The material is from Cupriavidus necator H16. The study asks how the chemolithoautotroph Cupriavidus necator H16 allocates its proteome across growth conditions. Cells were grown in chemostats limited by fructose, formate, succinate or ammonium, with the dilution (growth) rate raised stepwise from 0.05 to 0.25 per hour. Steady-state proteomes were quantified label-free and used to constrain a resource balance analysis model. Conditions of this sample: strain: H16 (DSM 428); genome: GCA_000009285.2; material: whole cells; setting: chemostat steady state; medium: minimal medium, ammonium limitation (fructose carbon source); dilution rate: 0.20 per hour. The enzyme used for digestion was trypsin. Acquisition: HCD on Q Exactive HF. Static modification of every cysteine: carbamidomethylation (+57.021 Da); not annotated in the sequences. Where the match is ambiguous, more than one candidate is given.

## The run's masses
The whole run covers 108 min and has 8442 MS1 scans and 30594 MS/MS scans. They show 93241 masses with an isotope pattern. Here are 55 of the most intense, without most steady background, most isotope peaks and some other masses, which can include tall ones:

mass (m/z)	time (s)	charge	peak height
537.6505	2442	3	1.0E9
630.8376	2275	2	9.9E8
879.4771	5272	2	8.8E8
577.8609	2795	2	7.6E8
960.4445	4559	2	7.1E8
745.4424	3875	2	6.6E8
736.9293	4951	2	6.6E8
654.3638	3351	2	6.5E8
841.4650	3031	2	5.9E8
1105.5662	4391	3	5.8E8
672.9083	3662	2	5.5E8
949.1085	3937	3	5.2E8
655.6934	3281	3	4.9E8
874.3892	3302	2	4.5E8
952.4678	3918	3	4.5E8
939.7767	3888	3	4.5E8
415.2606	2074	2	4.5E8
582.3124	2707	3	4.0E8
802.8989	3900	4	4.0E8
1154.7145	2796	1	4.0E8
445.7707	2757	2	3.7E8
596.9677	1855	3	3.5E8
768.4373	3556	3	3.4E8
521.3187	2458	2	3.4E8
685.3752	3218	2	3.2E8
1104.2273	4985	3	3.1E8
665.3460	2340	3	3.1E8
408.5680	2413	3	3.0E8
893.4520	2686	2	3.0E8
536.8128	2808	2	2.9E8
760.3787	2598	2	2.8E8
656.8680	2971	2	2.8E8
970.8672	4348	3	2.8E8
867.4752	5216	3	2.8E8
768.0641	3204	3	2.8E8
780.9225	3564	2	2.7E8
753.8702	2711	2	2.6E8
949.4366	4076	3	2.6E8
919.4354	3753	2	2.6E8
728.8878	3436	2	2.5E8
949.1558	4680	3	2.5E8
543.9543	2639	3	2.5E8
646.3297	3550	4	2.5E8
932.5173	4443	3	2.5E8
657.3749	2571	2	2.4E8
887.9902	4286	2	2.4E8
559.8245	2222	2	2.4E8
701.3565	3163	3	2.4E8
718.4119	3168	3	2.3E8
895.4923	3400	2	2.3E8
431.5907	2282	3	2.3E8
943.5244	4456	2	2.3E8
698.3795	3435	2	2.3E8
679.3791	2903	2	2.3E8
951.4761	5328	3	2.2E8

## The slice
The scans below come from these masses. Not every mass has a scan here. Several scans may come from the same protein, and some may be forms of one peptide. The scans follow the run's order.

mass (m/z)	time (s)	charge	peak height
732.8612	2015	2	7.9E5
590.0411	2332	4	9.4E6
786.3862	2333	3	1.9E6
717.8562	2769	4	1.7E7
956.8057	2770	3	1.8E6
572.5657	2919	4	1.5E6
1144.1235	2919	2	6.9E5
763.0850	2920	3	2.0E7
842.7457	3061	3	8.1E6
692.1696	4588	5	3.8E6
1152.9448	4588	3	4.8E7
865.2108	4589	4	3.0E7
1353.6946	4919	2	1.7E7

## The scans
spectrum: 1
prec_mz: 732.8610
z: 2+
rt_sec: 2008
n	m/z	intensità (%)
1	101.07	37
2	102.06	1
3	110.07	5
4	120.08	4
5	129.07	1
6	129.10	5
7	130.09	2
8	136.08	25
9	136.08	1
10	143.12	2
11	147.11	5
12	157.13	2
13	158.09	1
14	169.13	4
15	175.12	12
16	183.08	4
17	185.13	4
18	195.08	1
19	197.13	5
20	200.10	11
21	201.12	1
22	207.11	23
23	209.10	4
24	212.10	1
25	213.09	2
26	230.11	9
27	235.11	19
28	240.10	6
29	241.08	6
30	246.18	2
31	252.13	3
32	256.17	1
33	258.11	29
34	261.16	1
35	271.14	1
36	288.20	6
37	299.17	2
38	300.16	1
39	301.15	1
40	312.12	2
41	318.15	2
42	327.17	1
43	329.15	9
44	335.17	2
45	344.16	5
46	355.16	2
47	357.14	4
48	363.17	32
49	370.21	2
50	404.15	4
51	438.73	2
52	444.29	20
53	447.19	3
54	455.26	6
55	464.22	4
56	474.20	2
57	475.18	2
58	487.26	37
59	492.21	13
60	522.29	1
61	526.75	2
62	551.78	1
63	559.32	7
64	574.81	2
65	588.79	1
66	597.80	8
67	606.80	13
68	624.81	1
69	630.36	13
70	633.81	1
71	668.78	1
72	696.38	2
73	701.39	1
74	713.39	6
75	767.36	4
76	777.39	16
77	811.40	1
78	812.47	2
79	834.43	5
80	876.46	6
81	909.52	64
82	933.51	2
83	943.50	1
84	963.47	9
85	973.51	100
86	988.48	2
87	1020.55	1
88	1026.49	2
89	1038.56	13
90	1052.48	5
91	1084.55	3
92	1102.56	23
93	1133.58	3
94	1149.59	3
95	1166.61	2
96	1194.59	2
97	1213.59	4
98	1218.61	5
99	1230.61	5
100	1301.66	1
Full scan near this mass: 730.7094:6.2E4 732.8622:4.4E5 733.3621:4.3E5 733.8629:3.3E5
Explained peaks: imm Q at 101.07 | imm E at 102.06 | imm Y at 136.08 | y1-17 at 158.09 | internal PV-28 at 169.13 | y1 at 175.12 | internal PV at 197.13 | internal AQ at 200.10 | a2 at 207.11 | internal QE-28 at 230.11 | b2 at 235.11 | internal QE-18 at 240.10 | internal QE at 258.11 | y2 at 288.20 | internal VM[Oxidation]A at 318.15 | internal AQE at 329.15 | a3 at 335.17 | internal PVM[Oxidation] at 344.16 | internal QEP at 355.16 | b3 at 363.17 | y8^2 at 438.73 | y4 at 444.29 | y9-64^2 at 455.26 | a4 at 464.22 | b4-18 at 474.20 | b4-17 at 475.18 | y9^2 at 487.26 | b4 at 492.21 | y10^2 at 551.78 | y5 at 559.32 | y11-18^2 at 606.80 | y6 at 630.36 | y7-64 at 713.39 | y7 at 777.39 | y8-64 at 812.47 | y8 at 876.46 | y9-64 at 909.52 | y9 at 973.51 | y10-64 at 1038.56 | y10-18 at 1084.55 | y10 at 1102.56 | y11-17 at 1213.59 | y11 at 1230.61 | y12 at 1301.66
Suggested sequence: YAQEPVM[Oxidation]ADGVLR (0.99)
Protein: Phosphogluconate dehydratase (edd1, Q0KCF2)

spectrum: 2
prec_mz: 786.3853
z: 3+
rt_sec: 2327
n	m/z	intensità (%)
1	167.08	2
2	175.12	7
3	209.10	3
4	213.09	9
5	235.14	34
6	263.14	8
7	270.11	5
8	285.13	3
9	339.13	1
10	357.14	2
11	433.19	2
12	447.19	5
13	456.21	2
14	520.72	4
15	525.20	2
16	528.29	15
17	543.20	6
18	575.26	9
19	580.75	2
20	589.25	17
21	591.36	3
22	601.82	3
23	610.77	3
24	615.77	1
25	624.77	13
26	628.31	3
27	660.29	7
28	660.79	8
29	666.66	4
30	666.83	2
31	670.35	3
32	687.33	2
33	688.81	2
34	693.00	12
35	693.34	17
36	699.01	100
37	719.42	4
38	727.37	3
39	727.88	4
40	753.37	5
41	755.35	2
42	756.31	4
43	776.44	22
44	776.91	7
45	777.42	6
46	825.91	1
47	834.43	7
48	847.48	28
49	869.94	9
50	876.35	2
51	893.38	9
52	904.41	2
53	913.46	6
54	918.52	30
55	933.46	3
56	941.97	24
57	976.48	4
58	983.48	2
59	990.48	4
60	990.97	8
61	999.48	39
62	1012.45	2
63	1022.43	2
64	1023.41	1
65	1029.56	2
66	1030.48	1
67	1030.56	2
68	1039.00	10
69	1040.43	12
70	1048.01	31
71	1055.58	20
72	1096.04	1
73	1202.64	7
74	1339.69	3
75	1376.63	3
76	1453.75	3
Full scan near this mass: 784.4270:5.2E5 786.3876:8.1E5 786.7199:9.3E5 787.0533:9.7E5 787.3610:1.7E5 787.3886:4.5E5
Explained peaks: y1 at 175.12 | internal HA at 209.10 | internal PN[Deamidated] at 213.09 | a2 at 235.14 | b2 at 263.14 | internal PN[Deamidated]G at 270.11 | internal HF at 285.13 | internal PN[Deamidated]GS at 357.14 | y11^2 at 528.29 | internal PN[Deamidated]GSAD at 543.20 | y5 at 591.36 | y12^2 at 601.82 | y20^3 at 666.66 | y13^2 at 670.35 | y21^3 at 699.01 | y7 at 719.42 | y14^2 at 727.37 | y14^2 iso1 at 727.88 | y22^3 at 753.37 | y8 at 776.44 | y15^2 at 776.91 | y16-17^2 at 825.91 | y16^2 at 834.43 | y9 at 847.48 | y17^2 at 869.94 | y18^2 at 913.46 | y10 at 918.52 | y19-17^2 at 933.46 | y19^2 at 941.97 | y20-18^2 at 990.48 | y20-17^2 at 990.97 | y20^2 at 999.48 | y21-18^2 at 1039.00 | y21^2 at 1048.01 | y11 at 1055.58 | y12 at 1202.64 | y14 at 1453.75
Suggested sequence: VYPN[Deamidated]GSADVNHFHAAGGAGFVIR (0.90)
Protein: Phosphogluconate dehydratase (edd1, Q0KCF2)

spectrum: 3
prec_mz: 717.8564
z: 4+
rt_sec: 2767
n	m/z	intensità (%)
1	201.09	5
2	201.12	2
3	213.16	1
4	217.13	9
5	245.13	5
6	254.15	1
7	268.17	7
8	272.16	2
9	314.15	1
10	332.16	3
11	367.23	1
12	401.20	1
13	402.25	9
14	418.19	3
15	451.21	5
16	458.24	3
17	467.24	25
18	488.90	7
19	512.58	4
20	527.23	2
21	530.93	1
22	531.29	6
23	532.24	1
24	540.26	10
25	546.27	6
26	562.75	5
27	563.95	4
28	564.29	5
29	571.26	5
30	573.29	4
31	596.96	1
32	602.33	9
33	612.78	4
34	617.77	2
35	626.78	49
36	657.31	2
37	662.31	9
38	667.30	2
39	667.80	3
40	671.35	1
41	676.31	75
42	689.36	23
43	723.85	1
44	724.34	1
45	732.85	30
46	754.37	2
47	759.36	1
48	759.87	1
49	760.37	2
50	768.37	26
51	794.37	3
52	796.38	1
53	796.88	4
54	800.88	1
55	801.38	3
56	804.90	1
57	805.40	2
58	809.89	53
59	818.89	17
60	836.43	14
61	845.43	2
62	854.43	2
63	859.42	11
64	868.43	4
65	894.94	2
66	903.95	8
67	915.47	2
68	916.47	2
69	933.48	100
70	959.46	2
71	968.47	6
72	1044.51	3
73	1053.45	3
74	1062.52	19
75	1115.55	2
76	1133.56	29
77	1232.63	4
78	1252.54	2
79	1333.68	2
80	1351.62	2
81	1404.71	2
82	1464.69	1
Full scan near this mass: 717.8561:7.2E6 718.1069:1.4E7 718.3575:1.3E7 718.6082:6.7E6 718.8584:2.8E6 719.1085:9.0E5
Explained peaks: internal AE at 201.09 | internal TV at 201.12 | internal VL at 213.16 | internal PF-28 at 217.13 | internal PF at 245.13 | internal ATV-18 at 254.15 | internal ATV at 272.16 | internal PFS-18 at 314.15 | internal PFS at 332.16 | internal TVAE at 401.20 | y4 at 402.25 | b12^3 at 418.19 | b13^3 at 451.21 | y9-18^2 at 458.24 | y9^2 at 467.24 | b14^3 at 488.90 | b15^3 at 512.58 | b10^2 at 527.23 | y5 at 531.29 | internal PFSAE at 532.24 | b16^3 at 546.27 | b11^2 at 562.75 | y6 at 602.33 | b12-18^2 at 617.77 | b12^2 at 626.78 | b6 at 657.31 | b13-18^2 at 667.30 | b13-17^2 at 667.80 | y7-18 at 671.35 | b13^2 at 676.31 | y7 at 689.36 | b14-18^2 at 723.85 | b14-17^2 at 724.34 | b14^2 at 732.85 | b15-18^2 at 759.36 | b15-17^2 at 759.87 | b15-17^2 iso1 at 760.37 | b15^2 at 768.37 | b7 at 794.37 | b16-18^2 at 809.89 | b16^2 at 818.89 | y8 at 836.43 | b17-18^2 at 859.42 | b17^2 at 868.43 | b18-18^2 at 894.94 | b18^2 at 903.95 | y9-18 at 915.47 | y9-18 iso1 at 916.47 | y9 at 933.48 | b19-18^2 at 959.46 | b19^2 at 968.47 | y10-18 at 1044.51 | b10 at 1053.45 | y10 at 1062.52 | y11-18 at 1115.55 | y11 at 1133.56 | y12 at 1232.63 | b12 at 1252.54 | y13 at 1333.68 | b13 at 1351.62 | y14 at 1404.71 | b14 at 1464.69
Suggested sequence: WRDGAAHSGDAQVLATVAEPFSAEGGLR (0.99)
Protein: Phosphogluconate dehydratase (edd1, Q0KCF2)

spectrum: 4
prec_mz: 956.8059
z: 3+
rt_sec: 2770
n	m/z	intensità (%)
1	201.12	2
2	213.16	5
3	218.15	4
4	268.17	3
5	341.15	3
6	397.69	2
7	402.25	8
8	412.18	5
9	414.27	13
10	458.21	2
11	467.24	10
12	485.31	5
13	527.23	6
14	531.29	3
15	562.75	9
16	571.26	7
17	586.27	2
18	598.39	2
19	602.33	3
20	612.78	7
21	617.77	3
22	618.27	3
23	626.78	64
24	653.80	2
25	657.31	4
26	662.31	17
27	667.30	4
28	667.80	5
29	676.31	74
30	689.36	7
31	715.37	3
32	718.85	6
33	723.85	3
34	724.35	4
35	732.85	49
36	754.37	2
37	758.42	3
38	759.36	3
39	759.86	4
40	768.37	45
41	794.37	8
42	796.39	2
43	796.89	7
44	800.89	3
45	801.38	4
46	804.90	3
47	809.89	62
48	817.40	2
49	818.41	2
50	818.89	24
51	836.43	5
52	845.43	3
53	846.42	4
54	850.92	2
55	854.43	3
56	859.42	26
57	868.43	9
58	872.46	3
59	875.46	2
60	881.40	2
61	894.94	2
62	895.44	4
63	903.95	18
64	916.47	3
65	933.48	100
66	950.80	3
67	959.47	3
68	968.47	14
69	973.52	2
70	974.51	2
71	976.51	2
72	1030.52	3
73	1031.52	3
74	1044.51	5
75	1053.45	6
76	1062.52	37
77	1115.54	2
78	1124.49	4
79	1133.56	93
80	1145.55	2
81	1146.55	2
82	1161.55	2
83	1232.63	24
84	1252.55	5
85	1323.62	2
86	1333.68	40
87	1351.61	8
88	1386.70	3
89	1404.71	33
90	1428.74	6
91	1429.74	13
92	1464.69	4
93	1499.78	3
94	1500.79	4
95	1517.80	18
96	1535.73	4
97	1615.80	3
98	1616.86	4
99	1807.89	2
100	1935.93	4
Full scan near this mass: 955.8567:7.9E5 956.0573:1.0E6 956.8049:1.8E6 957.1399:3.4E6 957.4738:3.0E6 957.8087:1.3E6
The same neutral mass as scan 3, in a different charge state and at about the same time. Shared peaks include that scan's y8, y9, y9^2, y10, y11, y12, y13 and y14.
Explained peaks: internal TV at 201.12 | internal VL at 213.16 | b7^2 at 397.69 | y4 at 402.25 | b3 at 458.21 | y9^2 at 467.24 | b10^2 at 527.23 | y5 at 531.29 | b11^2 at 562.75 | b5 at 586.27 | y6 at 602.33 | b12-18^2 at 617.77 | b12-17^2 at 618.27 | b12^2 at 626.78 | b6 at 657.31 | b13-18^2 at 667.30 | b13-17^2 at 667.80 | b13^2 at 676.31 | y7 at 689.36 | b14-18^2 at 723.85 | b14-17^2 at 724.35 | b14^2 at 732.85 | b15-18^2 at 759.36 | b15-17^2 at 759.86 | b15^2 at 768.37 | b7 at 794.37 | b16-18^2 at 809.89 | y8-18 at 818.41 | b16^2 at 818.89 | y8 at 836.43 | b17-18^2 at 859.42 | b17^2 at 868.43 | b8 at 881.40 | b18-18^2 at 894.94 | b18-17^2 at 895.44 | b18^2 at 903.95 | y9 at 933.48 | prec-18^3 at 950.80 | b19-18^2 at 959.47 | b19^2 at 968.47 | y10-18 at 1044.51 | b10 at 1053.45 | y10 at 1062.52 | y11-18 at 1115.54 | b11 at 1124.49 | y11 at 1133.56 | y12 at 1232.63 | b12 at 1252.55 | a13 at 1323.62 | y13 at 1333.68 | b13 at 1351.61 | y14-18 at 1386.70 | y14 at 1404.71 | b14 at 1464.69 | y15-18 at 1499.78 | y15-18 iso1 at 1500.79 | y15 at 1517.80 | b15 at 1535.73 | y16 at 1616.86 | b19 at 1935.93
Suggested sequence: WRDGAAHSGDAQVLATVAEPFSAEGGLR (0.99)
Protein: Phosphogluconate dehydratase (edd1, Q0KCF2)

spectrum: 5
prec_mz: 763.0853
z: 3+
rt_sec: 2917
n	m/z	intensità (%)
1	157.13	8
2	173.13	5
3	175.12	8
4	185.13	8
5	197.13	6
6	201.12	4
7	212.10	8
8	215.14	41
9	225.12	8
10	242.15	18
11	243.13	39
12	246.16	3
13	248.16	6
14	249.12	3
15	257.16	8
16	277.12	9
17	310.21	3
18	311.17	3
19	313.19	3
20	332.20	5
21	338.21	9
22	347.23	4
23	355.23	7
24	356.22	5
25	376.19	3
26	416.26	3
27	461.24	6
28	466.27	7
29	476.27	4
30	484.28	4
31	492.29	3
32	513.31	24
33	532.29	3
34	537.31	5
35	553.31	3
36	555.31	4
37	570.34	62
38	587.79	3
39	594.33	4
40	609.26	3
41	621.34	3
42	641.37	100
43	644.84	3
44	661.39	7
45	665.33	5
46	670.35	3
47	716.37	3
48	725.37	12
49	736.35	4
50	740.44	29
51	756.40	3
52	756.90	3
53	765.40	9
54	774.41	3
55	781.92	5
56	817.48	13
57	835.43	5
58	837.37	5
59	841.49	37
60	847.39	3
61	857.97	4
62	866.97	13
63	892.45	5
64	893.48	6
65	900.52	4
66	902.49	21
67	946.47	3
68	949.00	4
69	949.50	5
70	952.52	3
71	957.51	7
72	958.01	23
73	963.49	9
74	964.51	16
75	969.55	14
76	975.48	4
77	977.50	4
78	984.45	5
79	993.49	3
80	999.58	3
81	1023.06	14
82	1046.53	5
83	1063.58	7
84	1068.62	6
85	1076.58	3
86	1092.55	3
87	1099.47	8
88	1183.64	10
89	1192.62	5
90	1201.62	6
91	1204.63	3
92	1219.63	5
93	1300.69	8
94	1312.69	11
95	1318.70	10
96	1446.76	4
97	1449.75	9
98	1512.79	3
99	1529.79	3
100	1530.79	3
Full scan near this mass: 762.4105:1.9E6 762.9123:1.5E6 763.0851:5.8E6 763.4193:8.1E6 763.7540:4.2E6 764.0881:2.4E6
Explained peaks: internal TV-28 at 173.13 | y1 at 175.12 | internal TV at 201.12 | internal GPG at 212.10 | a2 at 215.14 | b2-18 at 225.12 | internal LQ at 242.15 | b2 at 243.13 | y2 at 246.16 | y5^2 at 257.16 | internal LQA at 313.19 | b3-18 at 338.21 | internal LLQ at 355.23 | b3 at 356.22 | y4 at 416.26 | b4-18 at 466.27 | y10-18^2 at 476.27 | b4 at 484.28 | y5 at 513.31 | b5-18 at 537.31 | y6-17 at 553.31 | b5 at 555.31 | y6 at 570.34 | y7 at 641.37 | y14-18^2 at 716.37 | y14^2 at 725.37 | y8 at 740.44 | b14-18^2 at 765.40 | b14^2 at 774.41 | y15^2 at 781.92 | y9 at 841.49 | y17-18^2 at 857.97 | y17^2 at 866.97 | y18-18^2 at 893.48 | y18^2 at 902.49 | y10-17 at 952.52 | y19-18^2 at 957.51 | y19-17^2 at 958.01 | y10 at 969.55 | y20^2 at 1023.06 | y11 at 1068.62 | y12 at 1183.64 | b11-18 at 1201.62 | b11 at 1219.63 | b12-18 at 1300.69 | y13 at 1312.69 | b12 at 1318.70 | b13 at 1446.76 | y14 at 1449.75 | b14-18 at 1529.79 | b14-18 iso1 at 1530.79
Suggested sequence: ELLQAGLLHEDVQTVAGPGLAR (0.99)
Protein: Phosphogluconate dehydratase (edd1, Q0KCF2)
Apparently also in the isolation window: AIFEVM[Oxidation]GVTNVVTK/2 at m/z 762.41, with b2 at 185.13 | y2 at 248.16 | b3 at 332.20 | y3 at 347.23 | b4 at 461.24 | y6 at 661.39 | y8 at 817.48 | y9 at 964.51 | y10 at 1063.58 | y11 at 1192.62

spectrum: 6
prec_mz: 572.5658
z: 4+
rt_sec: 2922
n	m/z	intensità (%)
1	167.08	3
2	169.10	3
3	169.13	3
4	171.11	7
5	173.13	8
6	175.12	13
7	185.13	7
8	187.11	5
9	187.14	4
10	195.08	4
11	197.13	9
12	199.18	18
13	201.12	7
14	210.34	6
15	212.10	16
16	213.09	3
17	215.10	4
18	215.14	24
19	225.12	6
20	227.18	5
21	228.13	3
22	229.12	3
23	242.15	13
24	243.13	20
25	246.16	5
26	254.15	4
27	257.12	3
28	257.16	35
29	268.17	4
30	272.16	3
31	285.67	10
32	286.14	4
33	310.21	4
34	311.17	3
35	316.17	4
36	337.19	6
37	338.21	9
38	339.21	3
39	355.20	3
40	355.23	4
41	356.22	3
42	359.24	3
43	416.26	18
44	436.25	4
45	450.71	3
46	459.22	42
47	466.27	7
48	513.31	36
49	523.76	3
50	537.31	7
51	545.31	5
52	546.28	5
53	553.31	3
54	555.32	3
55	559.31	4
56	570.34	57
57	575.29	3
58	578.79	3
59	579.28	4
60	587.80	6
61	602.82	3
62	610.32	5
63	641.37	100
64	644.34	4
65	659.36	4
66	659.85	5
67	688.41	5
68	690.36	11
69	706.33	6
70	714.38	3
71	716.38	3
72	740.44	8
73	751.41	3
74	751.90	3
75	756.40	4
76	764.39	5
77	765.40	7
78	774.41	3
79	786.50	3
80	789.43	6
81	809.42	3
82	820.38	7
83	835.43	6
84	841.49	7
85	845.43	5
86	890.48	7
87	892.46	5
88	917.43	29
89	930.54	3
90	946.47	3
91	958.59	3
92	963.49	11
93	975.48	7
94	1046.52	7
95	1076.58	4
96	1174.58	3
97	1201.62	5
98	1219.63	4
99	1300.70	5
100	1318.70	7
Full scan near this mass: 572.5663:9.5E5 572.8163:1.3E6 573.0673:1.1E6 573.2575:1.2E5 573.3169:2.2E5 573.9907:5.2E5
The same neutral mass as scan 5, in a different charge state and at about the same time. Recurring here: scan 5's y2, y4, y5, y5^2, y6, y7, y8 and y9.
Explained peaks: internal GL at 171.11 | internal TV-28 at 173.13 | y1 at 175.12 | internal LA at 185.13 | internal DV-28 at 187.11 | internal LL-28 at 199.18 | internal TV at 201.12 | internal GPG at 212.10 | internal DV at 215.10 | a2 at 215.14 | b2-18 at 225.12 | internal LL at 227.18 | internal VQ at 228.13 | internal LQ at 242.15 | b2 at 243.13 | y2 at 246.16 | internal TVA-18 at 254.15 | internal QAG at 257.12 | y5^2 at 257.16 | internal PGL at 268.17 | internal TVA at 272.16 | y6^2 at 285.67 | b3-18 at 338.21 | internal LLQ at 355.23 | b3 at 356.22 | y3 at 359.24 | y4 at 416.26 | b4-18 at 466.27 | y5 at 513.31 | b5-18 at 537.31 | y6-17 at 553.31 | b5 at 555.32 | y16^3 at 559.31 | y6 at 570.34 | b11^2 at 610.32 | y7 at 641.37 | b12^2 at 659.85 | y14-18^2 at 716.38 | y8 at 740.44 | b14-18^2 at 765.40 | b14^2 at 774.41 | y9 at 841.49 | b11-18 at 1201.62 | b11 at 1219.63 | b12-18 at 1300.70 | b12 at 1318.70
Suggested sequence: ELLQAGLLHEDVQTVAGPGLAR (0.99)
Protein: Phosphogluconate dehydratase (edd1, Q0KCF2)

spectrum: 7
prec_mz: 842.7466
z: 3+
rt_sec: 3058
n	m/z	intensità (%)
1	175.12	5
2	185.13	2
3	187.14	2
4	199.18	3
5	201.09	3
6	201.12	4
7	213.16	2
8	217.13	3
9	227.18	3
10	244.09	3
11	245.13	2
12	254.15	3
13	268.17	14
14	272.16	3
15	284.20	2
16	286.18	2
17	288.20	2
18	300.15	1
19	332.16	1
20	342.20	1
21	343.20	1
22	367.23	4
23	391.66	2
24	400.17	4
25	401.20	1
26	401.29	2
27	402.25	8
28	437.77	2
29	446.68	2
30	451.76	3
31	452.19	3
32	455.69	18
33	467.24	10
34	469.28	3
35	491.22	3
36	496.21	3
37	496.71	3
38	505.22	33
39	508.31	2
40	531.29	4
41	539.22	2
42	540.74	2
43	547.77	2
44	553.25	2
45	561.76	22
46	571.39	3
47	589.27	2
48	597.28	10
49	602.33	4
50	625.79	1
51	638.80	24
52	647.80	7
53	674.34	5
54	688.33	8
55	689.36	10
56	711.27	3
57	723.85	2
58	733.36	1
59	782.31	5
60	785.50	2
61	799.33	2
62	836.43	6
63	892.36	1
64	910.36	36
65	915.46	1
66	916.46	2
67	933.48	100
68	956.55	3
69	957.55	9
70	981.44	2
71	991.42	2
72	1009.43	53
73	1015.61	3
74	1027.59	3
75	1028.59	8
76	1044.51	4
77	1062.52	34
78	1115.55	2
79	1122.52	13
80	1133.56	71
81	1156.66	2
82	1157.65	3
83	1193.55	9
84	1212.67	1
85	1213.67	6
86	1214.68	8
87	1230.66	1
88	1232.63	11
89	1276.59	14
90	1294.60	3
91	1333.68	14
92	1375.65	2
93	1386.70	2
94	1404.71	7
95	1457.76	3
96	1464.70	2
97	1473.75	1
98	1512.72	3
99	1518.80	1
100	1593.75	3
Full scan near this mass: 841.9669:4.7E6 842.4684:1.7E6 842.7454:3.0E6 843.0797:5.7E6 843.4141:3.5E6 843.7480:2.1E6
Against scan 4, this peptide measures about 342.18 Da lighter. Shared peaks include that scan's y8, y9, y9^2, y10, y11, y12, y13 and y14. Moved by the same mass: scan 4's b5 to 244.09 (b3 here), b7 to 452.19 (b5 here), b8 to 539.22 (b6 here), b10 to 711.27 (b8 here), b11 to 782.31 (b9 here).
Explained peaks: y1 at 175.12 | internal LA at 185.13 | internal AE at 201.09 | internal TV at 201.12 | internal VL at 213.16 | internal PF-28 at 217.13 | b3 at 244.09 | internal PF at 245.13 | internal ATV-18 at 254.15 | internal LAT-18 at 268.17 | internal ATV at 272.16 | internal VLA at 284.20 | internal LAT at 286.18 | y2 at 288.20 | internal VAE at 300.15 | internal PFS at 332.16 | internal ATVA at 343.20 | b9^2 at 391.66 | internal TVAE at 401.20 | y4 at 402.25 | b10-18^2 at 446.68 | b5 at 452.19 | b10^2 at 455.69 | y9^2 at 467.24 | b11-18^2 at 496.21 | b11-17^2 at 496.71 | b11^2 at 505.22 | y5 at 531.29 | b6 at 539.22 | b12-17^2 at 553.25 | b12^2 at 561.76 | b13^2 at 597.28 | y6 at 602.33 | b14-18^2 at 638.80 | b14^2 at 647.80 | b15-18^2 at 688.33 | y7 at 689.36 | b8 at 711.27 | b16-18^2 at 723.85 | b9 at 782.31 | y8 at 836.43 | b10-18 at 892.36 | b10 at 910.36 | y9-18 at 915.46 | y9-17 at 916.46 | y9 at 933.48 | a11 at 981.44 | b11-18 at 991.42 | b11 at 1009.43 | y10-18 at 1044.51 | y10 at 1062.52 | y11-18 at 1115.55 | b12 at 1122.52 | y11 at 1133.56 | b13 at 1193.55 | y12 at 1232.63 | b14-18 at 1276.59 | b14 at 1294.60 | y13 at 1333.68 | b15-18 at 1375.65 | y14-18 at 1386.70 | y14 at 1404.71 | b16 at 1464.70 | b17 at 1593.75
Suggested sequence: DGAAHSGDAQVLATVAEPFSAEGGLR (0.99)
Protein: Phosphogluconate dehydratase (edd1, Q0KCF2)
Apparently also in the isolation window: LLDQGQAGDNVGLLLR/2 at m/z 841.47, with b2 at 227.18 | b3 at 342.20 | y3 at 401.29 | y5 at 571.39 | y9 at 956.55 | y10 at 1027.59 | y12 at 1212.67

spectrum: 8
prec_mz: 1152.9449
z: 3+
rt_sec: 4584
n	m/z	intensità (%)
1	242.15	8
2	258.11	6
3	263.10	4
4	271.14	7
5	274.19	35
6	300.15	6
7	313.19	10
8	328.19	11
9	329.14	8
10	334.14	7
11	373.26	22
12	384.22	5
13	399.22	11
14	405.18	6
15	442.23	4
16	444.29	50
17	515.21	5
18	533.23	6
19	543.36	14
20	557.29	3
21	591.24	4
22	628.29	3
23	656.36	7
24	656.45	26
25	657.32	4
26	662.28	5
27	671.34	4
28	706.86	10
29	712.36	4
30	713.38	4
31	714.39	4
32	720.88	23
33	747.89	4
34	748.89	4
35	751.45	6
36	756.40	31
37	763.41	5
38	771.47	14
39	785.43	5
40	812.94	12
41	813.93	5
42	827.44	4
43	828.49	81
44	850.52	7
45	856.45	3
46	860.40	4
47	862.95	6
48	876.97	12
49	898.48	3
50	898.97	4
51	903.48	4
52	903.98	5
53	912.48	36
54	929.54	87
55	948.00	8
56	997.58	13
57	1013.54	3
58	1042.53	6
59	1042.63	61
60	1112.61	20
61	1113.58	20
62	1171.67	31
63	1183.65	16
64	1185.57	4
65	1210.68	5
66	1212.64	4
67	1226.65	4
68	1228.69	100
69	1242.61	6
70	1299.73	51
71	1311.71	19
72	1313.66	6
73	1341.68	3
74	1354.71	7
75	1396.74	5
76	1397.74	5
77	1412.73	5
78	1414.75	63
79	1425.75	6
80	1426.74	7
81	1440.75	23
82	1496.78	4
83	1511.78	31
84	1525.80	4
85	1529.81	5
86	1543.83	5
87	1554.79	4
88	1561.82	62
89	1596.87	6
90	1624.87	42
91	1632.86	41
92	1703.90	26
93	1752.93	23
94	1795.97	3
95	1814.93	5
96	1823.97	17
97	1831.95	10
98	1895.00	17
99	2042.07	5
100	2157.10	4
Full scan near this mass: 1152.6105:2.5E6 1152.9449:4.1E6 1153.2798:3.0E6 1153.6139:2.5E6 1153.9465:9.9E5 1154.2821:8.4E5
Explained peaks: internal LQ at 242.15 | internal QE at 258.11 | internal FD at 263.10 | internal QAA at 271.14 | y2 at 274.19 | internal VEA at 300.15 | internal ALQ at 313.19 | b3 at 328.19 | internal AQE at 329.14 | internal FDA at 334.14 | y3 at 373.26 | internal ALQA at 384.22 | b4 at 399.22 | internal AAFD at 405.18 | internal QEAL at 442.23 | y4 at 444.29 | y5 at 543.36 | b12^2 at 656.36 | y6 at 656.45 | b13-17^2 at 712.36 | internal PVRVFD at 714.39 | b13^2 at 720.88 | b7 at 751.45 | b14^2 at 756.40 | y7 at 771.47 | b15^2 at 812.94 | y8 at 828.49 | b8 at 850.52 | b16^2 at 876.97 | b17-18^2 at 903.48 | b17-17^2 at 903.98 | b17^2 at 912.48 | y9 at 929.54 | b18^2 at 948.00 | b9 at 997.58 | y10 at 1042.63 | b10 at 1112.61 | y11 at 1171.67 | b11 at 1183.65 | y12-18 at 1210.68 | y12 at 1228.69 | y13 at 1299.73 | b12 at 1311.71 | y14-18 at 1396.74 | y14-18 iso1 at 1397.74 | y14 at 1414.75 | b13 at 1440.75 | b14 at 1511.78 | y15 at 1561.82 | a15 at 1596.87 | b15 at 1624.87 | y16 at 1632.86 | y17 at 1703.90 | b16 at 1752.93 | a17 at 1795.97 | y18-17 at 1814.93 | b17 at 1823.97 | y18 at 1831.95 | b18 at 1895.00 | b19 at 2042.07 | b20 at 2157.10
Suggested sequence: VVEAPVRVFDAQEALQAAFDAGELTGDLVAVVR selected as M+1 (0.99)
Protein: Phosphogluconate dehydratase (edd1, Q0KCF2)

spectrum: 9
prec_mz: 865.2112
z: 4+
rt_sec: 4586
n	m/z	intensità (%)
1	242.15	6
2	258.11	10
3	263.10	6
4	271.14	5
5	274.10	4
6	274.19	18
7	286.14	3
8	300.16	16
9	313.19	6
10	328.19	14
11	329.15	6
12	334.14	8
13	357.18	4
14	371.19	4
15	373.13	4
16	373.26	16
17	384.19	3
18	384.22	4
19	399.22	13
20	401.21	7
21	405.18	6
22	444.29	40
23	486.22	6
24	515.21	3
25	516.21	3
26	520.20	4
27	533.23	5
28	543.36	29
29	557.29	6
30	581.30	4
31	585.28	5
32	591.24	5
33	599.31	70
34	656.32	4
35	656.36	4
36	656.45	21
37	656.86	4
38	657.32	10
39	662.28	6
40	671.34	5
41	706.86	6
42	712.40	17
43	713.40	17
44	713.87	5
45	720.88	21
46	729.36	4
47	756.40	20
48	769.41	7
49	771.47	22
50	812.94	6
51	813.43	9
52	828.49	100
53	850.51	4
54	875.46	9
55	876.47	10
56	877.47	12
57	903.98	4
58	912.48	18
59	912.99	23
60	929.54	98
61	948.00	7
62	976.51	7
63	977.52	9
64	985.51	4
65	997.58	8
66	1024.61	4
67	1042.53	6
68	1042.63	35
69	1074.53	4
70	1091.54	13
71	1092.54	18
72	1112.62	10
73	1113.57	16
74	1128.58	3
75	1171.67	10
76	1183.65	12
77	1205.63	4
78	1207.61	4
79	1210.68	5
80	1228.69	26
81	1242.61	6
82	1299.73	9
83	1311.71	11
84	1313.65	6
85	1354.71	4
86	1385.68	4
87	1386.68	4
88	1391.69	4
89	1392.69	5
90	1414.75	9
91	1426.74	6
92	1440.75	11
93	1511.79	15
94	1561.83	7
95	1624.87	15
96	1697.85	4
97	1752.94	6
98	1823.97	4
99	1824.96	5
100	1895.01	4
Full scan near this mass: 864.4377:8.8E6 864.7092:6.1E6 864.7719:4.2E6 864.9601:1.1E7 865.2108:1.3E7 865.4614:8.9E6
Explained peaks: internal LQ at 242.15 | internal QE at 258.11 | internal FD at 263.10 | internal QAA at 271.14 | internal TGD at 274.10 | y2 at 274.19 | internal GDL at 286.14 | internal VEA at 300.16 | internal ALQ at 313.19 | b3 at 328.19 | internal AQE at 329.15 | internal FDA at 334.14 | internal AGEL at 371.19 | internal DAGE at 373.13 | y3 at 373.26 | internal ALQA at 384.22 | b4 at 399.22 | internal AAFD at 405.18 | y4 at 444.29 | y5 at 543.36 | b12^2 at 656.36 | y6 at 656.45 | b12^2 iso1 at 656.86 | b13^2 at 720.88 | b14^2 at 756.40 | y7 at 771.47 | b15^2 at 812.94 | y8 at 828.49 | b8 at 850.51 | b17-17^2 at 903.98 | b17^2 at 912.48 | b17^2 iso1 at 912.99 | y9 at 929.54 | b18^2 at 948.00 | b9 at 997.58 | y10-18 at 1024.61 | y10 at 1042.63 | b10 at 1112.62 | y22-17^2 at 1128.58 | y11 at 1171.67 | b11 at 1183.65 | b23^2 at 1207.61 | y12-18 at 1210.68 | y12 at 1228.69 | y13 at 1299.73 | b12 at 1311.71 | b27-18^2 at 1391.69 | y14 at 1414.75 | b13 at 1440.75 | b14 at 1511.79 | y15 at 1561.83 | b15 at 1624.87 | b16 at 1752.94 | b17 at 1823.97 | b17 iso1 at 1824.96 | b18 at 1895.01
Suggested sequence: VVEAPVRVFDAQEALQAAFDAGELTGDLVAVVR selected as M+2 (0.99)
Protein: Phosphogluconate dehydratase (edd1, Q0KCF2)

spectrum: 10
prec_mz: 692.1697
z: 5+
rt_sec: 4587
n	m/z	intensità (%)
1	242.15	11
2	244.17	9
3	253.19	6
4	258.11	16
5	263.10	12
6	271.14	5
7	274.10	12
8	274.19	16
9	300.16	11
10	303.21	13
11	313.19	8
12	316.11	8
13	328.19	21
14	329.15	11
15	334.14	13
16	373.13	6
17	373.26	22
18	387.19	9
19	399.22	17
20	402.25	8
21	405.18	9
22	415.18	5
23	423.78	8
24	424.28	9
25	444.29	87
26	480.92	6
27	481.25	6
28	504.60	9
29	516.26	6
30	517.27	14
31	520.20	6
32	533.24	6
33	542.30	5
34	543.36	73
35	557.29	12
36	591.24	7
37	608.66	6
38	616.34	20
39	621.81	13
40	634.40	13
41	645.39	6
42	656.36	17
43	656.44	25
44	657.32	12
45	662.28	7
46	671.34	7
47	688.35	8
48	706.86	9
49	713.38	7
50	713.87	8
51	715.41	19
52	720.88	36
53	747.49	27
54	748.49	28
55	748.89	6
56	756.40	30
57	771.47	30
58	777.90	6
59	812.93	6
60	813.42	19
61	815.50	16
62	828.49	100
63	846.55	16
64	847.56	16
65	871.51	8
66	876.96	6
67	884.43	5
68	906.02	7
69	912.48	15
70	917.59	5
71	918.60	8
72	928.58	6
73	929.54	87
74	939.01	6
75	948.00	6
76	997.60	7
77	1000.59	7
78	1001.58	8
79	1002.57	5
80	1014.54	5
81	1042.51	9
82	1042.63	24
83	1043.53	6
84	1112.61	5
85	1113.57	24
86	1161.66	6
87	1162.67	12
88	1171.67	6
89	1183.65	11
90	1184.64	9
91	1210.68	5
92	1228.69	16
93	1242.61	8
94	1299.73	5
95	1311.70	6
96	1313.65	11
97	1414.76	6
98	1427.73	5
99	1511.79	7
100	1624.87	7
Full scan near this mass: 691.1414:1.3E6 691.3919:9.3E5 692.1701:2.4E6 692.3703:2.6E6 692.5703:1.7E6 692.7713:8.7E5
Explained peaks: internal LQ at 242.15 | internal QE at 258.11 | internal FD at 263.10 | internal QAA at 271.14 | internal TGD at 274.10 | y2 at 274.19 | internal VEA at 300.16 | internal ALQ at 313.19 | b3 at 328.19 | internal AQE at 329.15 | internal FDA at 334.14 | internal DAGE at 373.13 | y3 at 373.26 | internal LTGD at 387.19 | b4 at 399.22 | internal AAFD at 405.18 | y4 at 444.29 | y5 at 543.36 | b12^2 at 656.36 | y6 at 656.44 | b13^2 at 720.88 | b14^2 at 756.40 | y7 at 771.47 | b15^2 at 812.93 | y8 at 828.49 | b16^2 at 876.96 | b17^2 at 912.48 | y9 at 929.54 | b18-18^2 at 939.01 | b18^2 at 948.00 | y10 at 1042.63 | b10 at 1112.61 | y11 at 1171.67 | b11 at 1183.65 | y12-18 at 1210.68 | y12 at 1228.69 | y13 at 1299.73 | b12 at 1311.70 | y14 at 1414.76 | b14 at 1511.79 | b15 at 1624.87
Suggested sequence: VVEAPVRVFDAQEALQAAFDAGELTGDLVAVVR selected as M+1 (0.99)
Protein: Phosphogluconate dehydratase (edd1, Q0KCF2)

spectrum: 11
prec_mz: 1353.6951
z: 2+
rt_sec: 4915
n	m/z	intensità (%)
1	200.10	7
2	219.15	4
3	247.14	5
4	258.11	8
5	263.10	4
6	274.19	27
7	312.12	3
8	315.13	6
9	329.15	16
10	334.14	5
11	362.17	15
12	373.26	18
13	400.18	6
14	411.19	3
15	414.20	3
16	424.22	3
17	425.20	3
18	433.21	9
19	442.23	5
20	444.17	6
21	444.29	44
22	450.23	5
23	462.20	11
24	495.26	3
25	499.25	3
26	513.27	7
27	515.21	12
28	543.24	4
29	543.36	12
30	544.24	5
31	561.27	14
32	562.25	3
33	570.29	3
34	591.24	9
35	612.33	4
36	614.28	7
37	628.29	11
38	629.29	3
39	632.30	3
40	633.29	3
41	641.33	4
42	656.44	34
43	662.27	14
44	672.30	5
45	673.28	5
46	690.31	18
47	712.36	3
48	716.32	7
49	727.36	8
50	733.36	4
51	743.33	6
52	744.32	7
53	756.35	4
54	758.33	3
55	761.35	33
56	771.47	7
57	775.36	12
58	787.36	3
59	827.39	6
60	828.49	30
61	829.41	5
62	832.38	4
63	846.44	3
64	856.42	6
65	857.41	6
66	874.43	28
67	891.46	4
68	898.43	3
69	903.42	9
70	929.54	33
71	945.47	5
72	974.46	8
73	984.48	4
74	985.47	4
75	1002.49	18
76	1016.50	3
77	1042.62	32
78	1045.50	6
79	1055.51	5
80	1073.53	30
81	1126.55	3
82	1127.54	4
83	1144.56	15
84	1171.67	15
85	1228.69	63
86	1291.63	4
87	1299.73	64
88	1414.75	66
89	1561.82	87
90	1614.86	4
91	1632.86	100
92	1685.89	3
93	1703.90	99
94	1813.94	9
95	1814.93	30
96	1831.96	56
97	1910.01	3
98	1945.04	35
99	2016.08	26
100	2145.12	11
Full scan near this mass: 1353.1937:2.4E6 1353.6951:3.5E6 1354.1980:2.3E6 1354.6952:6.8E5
Explained peaks: internal AQ at 200.10 | a2 at 219.15 | b2 at 247.14 | internal QE at 258.11 | internal FD at 263.10 | y2 at 274.19 | internal DAQ at 315.13 | internal AQE at 329.15 | internal FDA at 334.14 | b3 at 362.17 | y3 at 373.26 | internal AQEA at 400.18 | b4 at 433.21 | internal QEAL at 442.23 | internal DAQE at 444.17 | y4 at 444.29 | internal FDAQ at 462.20 | y5 at 543.36 | b5-17 at 544.24 | b5 at 561.27 | y6 at 656.44 | b6-18 at 672.30 | b6-17 at 673.28 | b6 at 690.31 | a7 at 733.36 | b7-18 at 743.33 | b7-17 at 744.32 | b7 at 761.35 | y7 at 771.47 | y8 at 828.49 | a8 at 846.44 | b8-18 at 856.42 | b8-17 at 857.41 | b8 at 874.43 | y9 at 929.54 | b9-18 at 984.48 | b9-17 at 985.47 | b9 at 1002.49 | y10 at 1042.62 | b10-18 at 1055.51 | b10 at 1073.53 | b11-18 at 1126.55 | b11-17 at 1127.54 | b11 at 1144.56 | y11 at 1171.67 | y12 at 1228.69 | b12 at 1291.63 | y13 at 1299.73 | y14 at 1414.75 | y15 at 1561.82 | y16-18 at 1614.86 | y16 at 1632.86 | y17-18 at 1685.89 | y17 at 1703.90 | y18-18 at 1813.94 | y18-17 at 1814.93 | y18 at 1831.96 | y19 at 1945.04 | y20 at 2016.08 | y21 at 2145.12
Suggested sequence: VFDAQEALQAAFDAGELTGDLVAVVR selected as M+1 (0.99)
Protein: Phosphogluconate dehydratase (edd1, Q0KCF2)

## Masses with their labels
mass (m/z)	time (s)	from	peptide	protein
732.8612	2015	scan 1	YAQEPVM[Oxidation]ADGVLR	edd1
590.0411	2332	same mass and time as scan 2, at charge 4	VYPN[Deamidated]GSADVNHFHAAGGAGFVIR	edd1
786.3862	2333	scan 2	VYPN[Deamidated]GSADVNHFHAAGGAGFVIR	edd1
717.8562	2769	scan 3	WRDGAAHSGDAQVLATVAEPFSAEGGLR	edd1
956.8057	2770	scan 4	WRDGAAHSGDAQVLATVAEPFSAEGGLR	edd1
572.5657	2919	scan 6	ELLQAGLLHEDVQTVAGPGLAR	edd1
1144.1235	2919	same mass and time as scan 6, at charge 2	ELLQAGLLHEDVQTVAGPGLAR	edd1
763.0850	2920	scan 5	ELLQAGLLHEDVQTVAGPGLAR	edd1
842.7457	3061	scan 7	DGAAHSGDAQVLATVAEPFSAEGGLR	edd1
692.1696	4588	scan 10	VVEAPVRVFDAQEALQAAFDAGELTGDLVAVVR selected as M+1	edd1
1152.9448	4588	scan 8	VVEAPVRVFDAQEALQAAFDAGELTGDLVAVVR selected as M+1	edd1
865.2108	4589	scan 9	VVEAPVRVFDAQEALQAAFDAGELTGDLVAVVR selected as M+2	edd1
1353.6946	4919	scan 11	VFDAQEALQAAFDAGELTGDLVAVVR selected as M+1	edd1

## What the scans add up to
- Scans 1, 2, 3, 4, 5, 6, 7, 8, 9, 10 and 11: 7 peptides of Phosphogluconate dehydratase (edd1, Q0KCF2). These scans cover residues 340-425 and 447-479 of its 631 residues.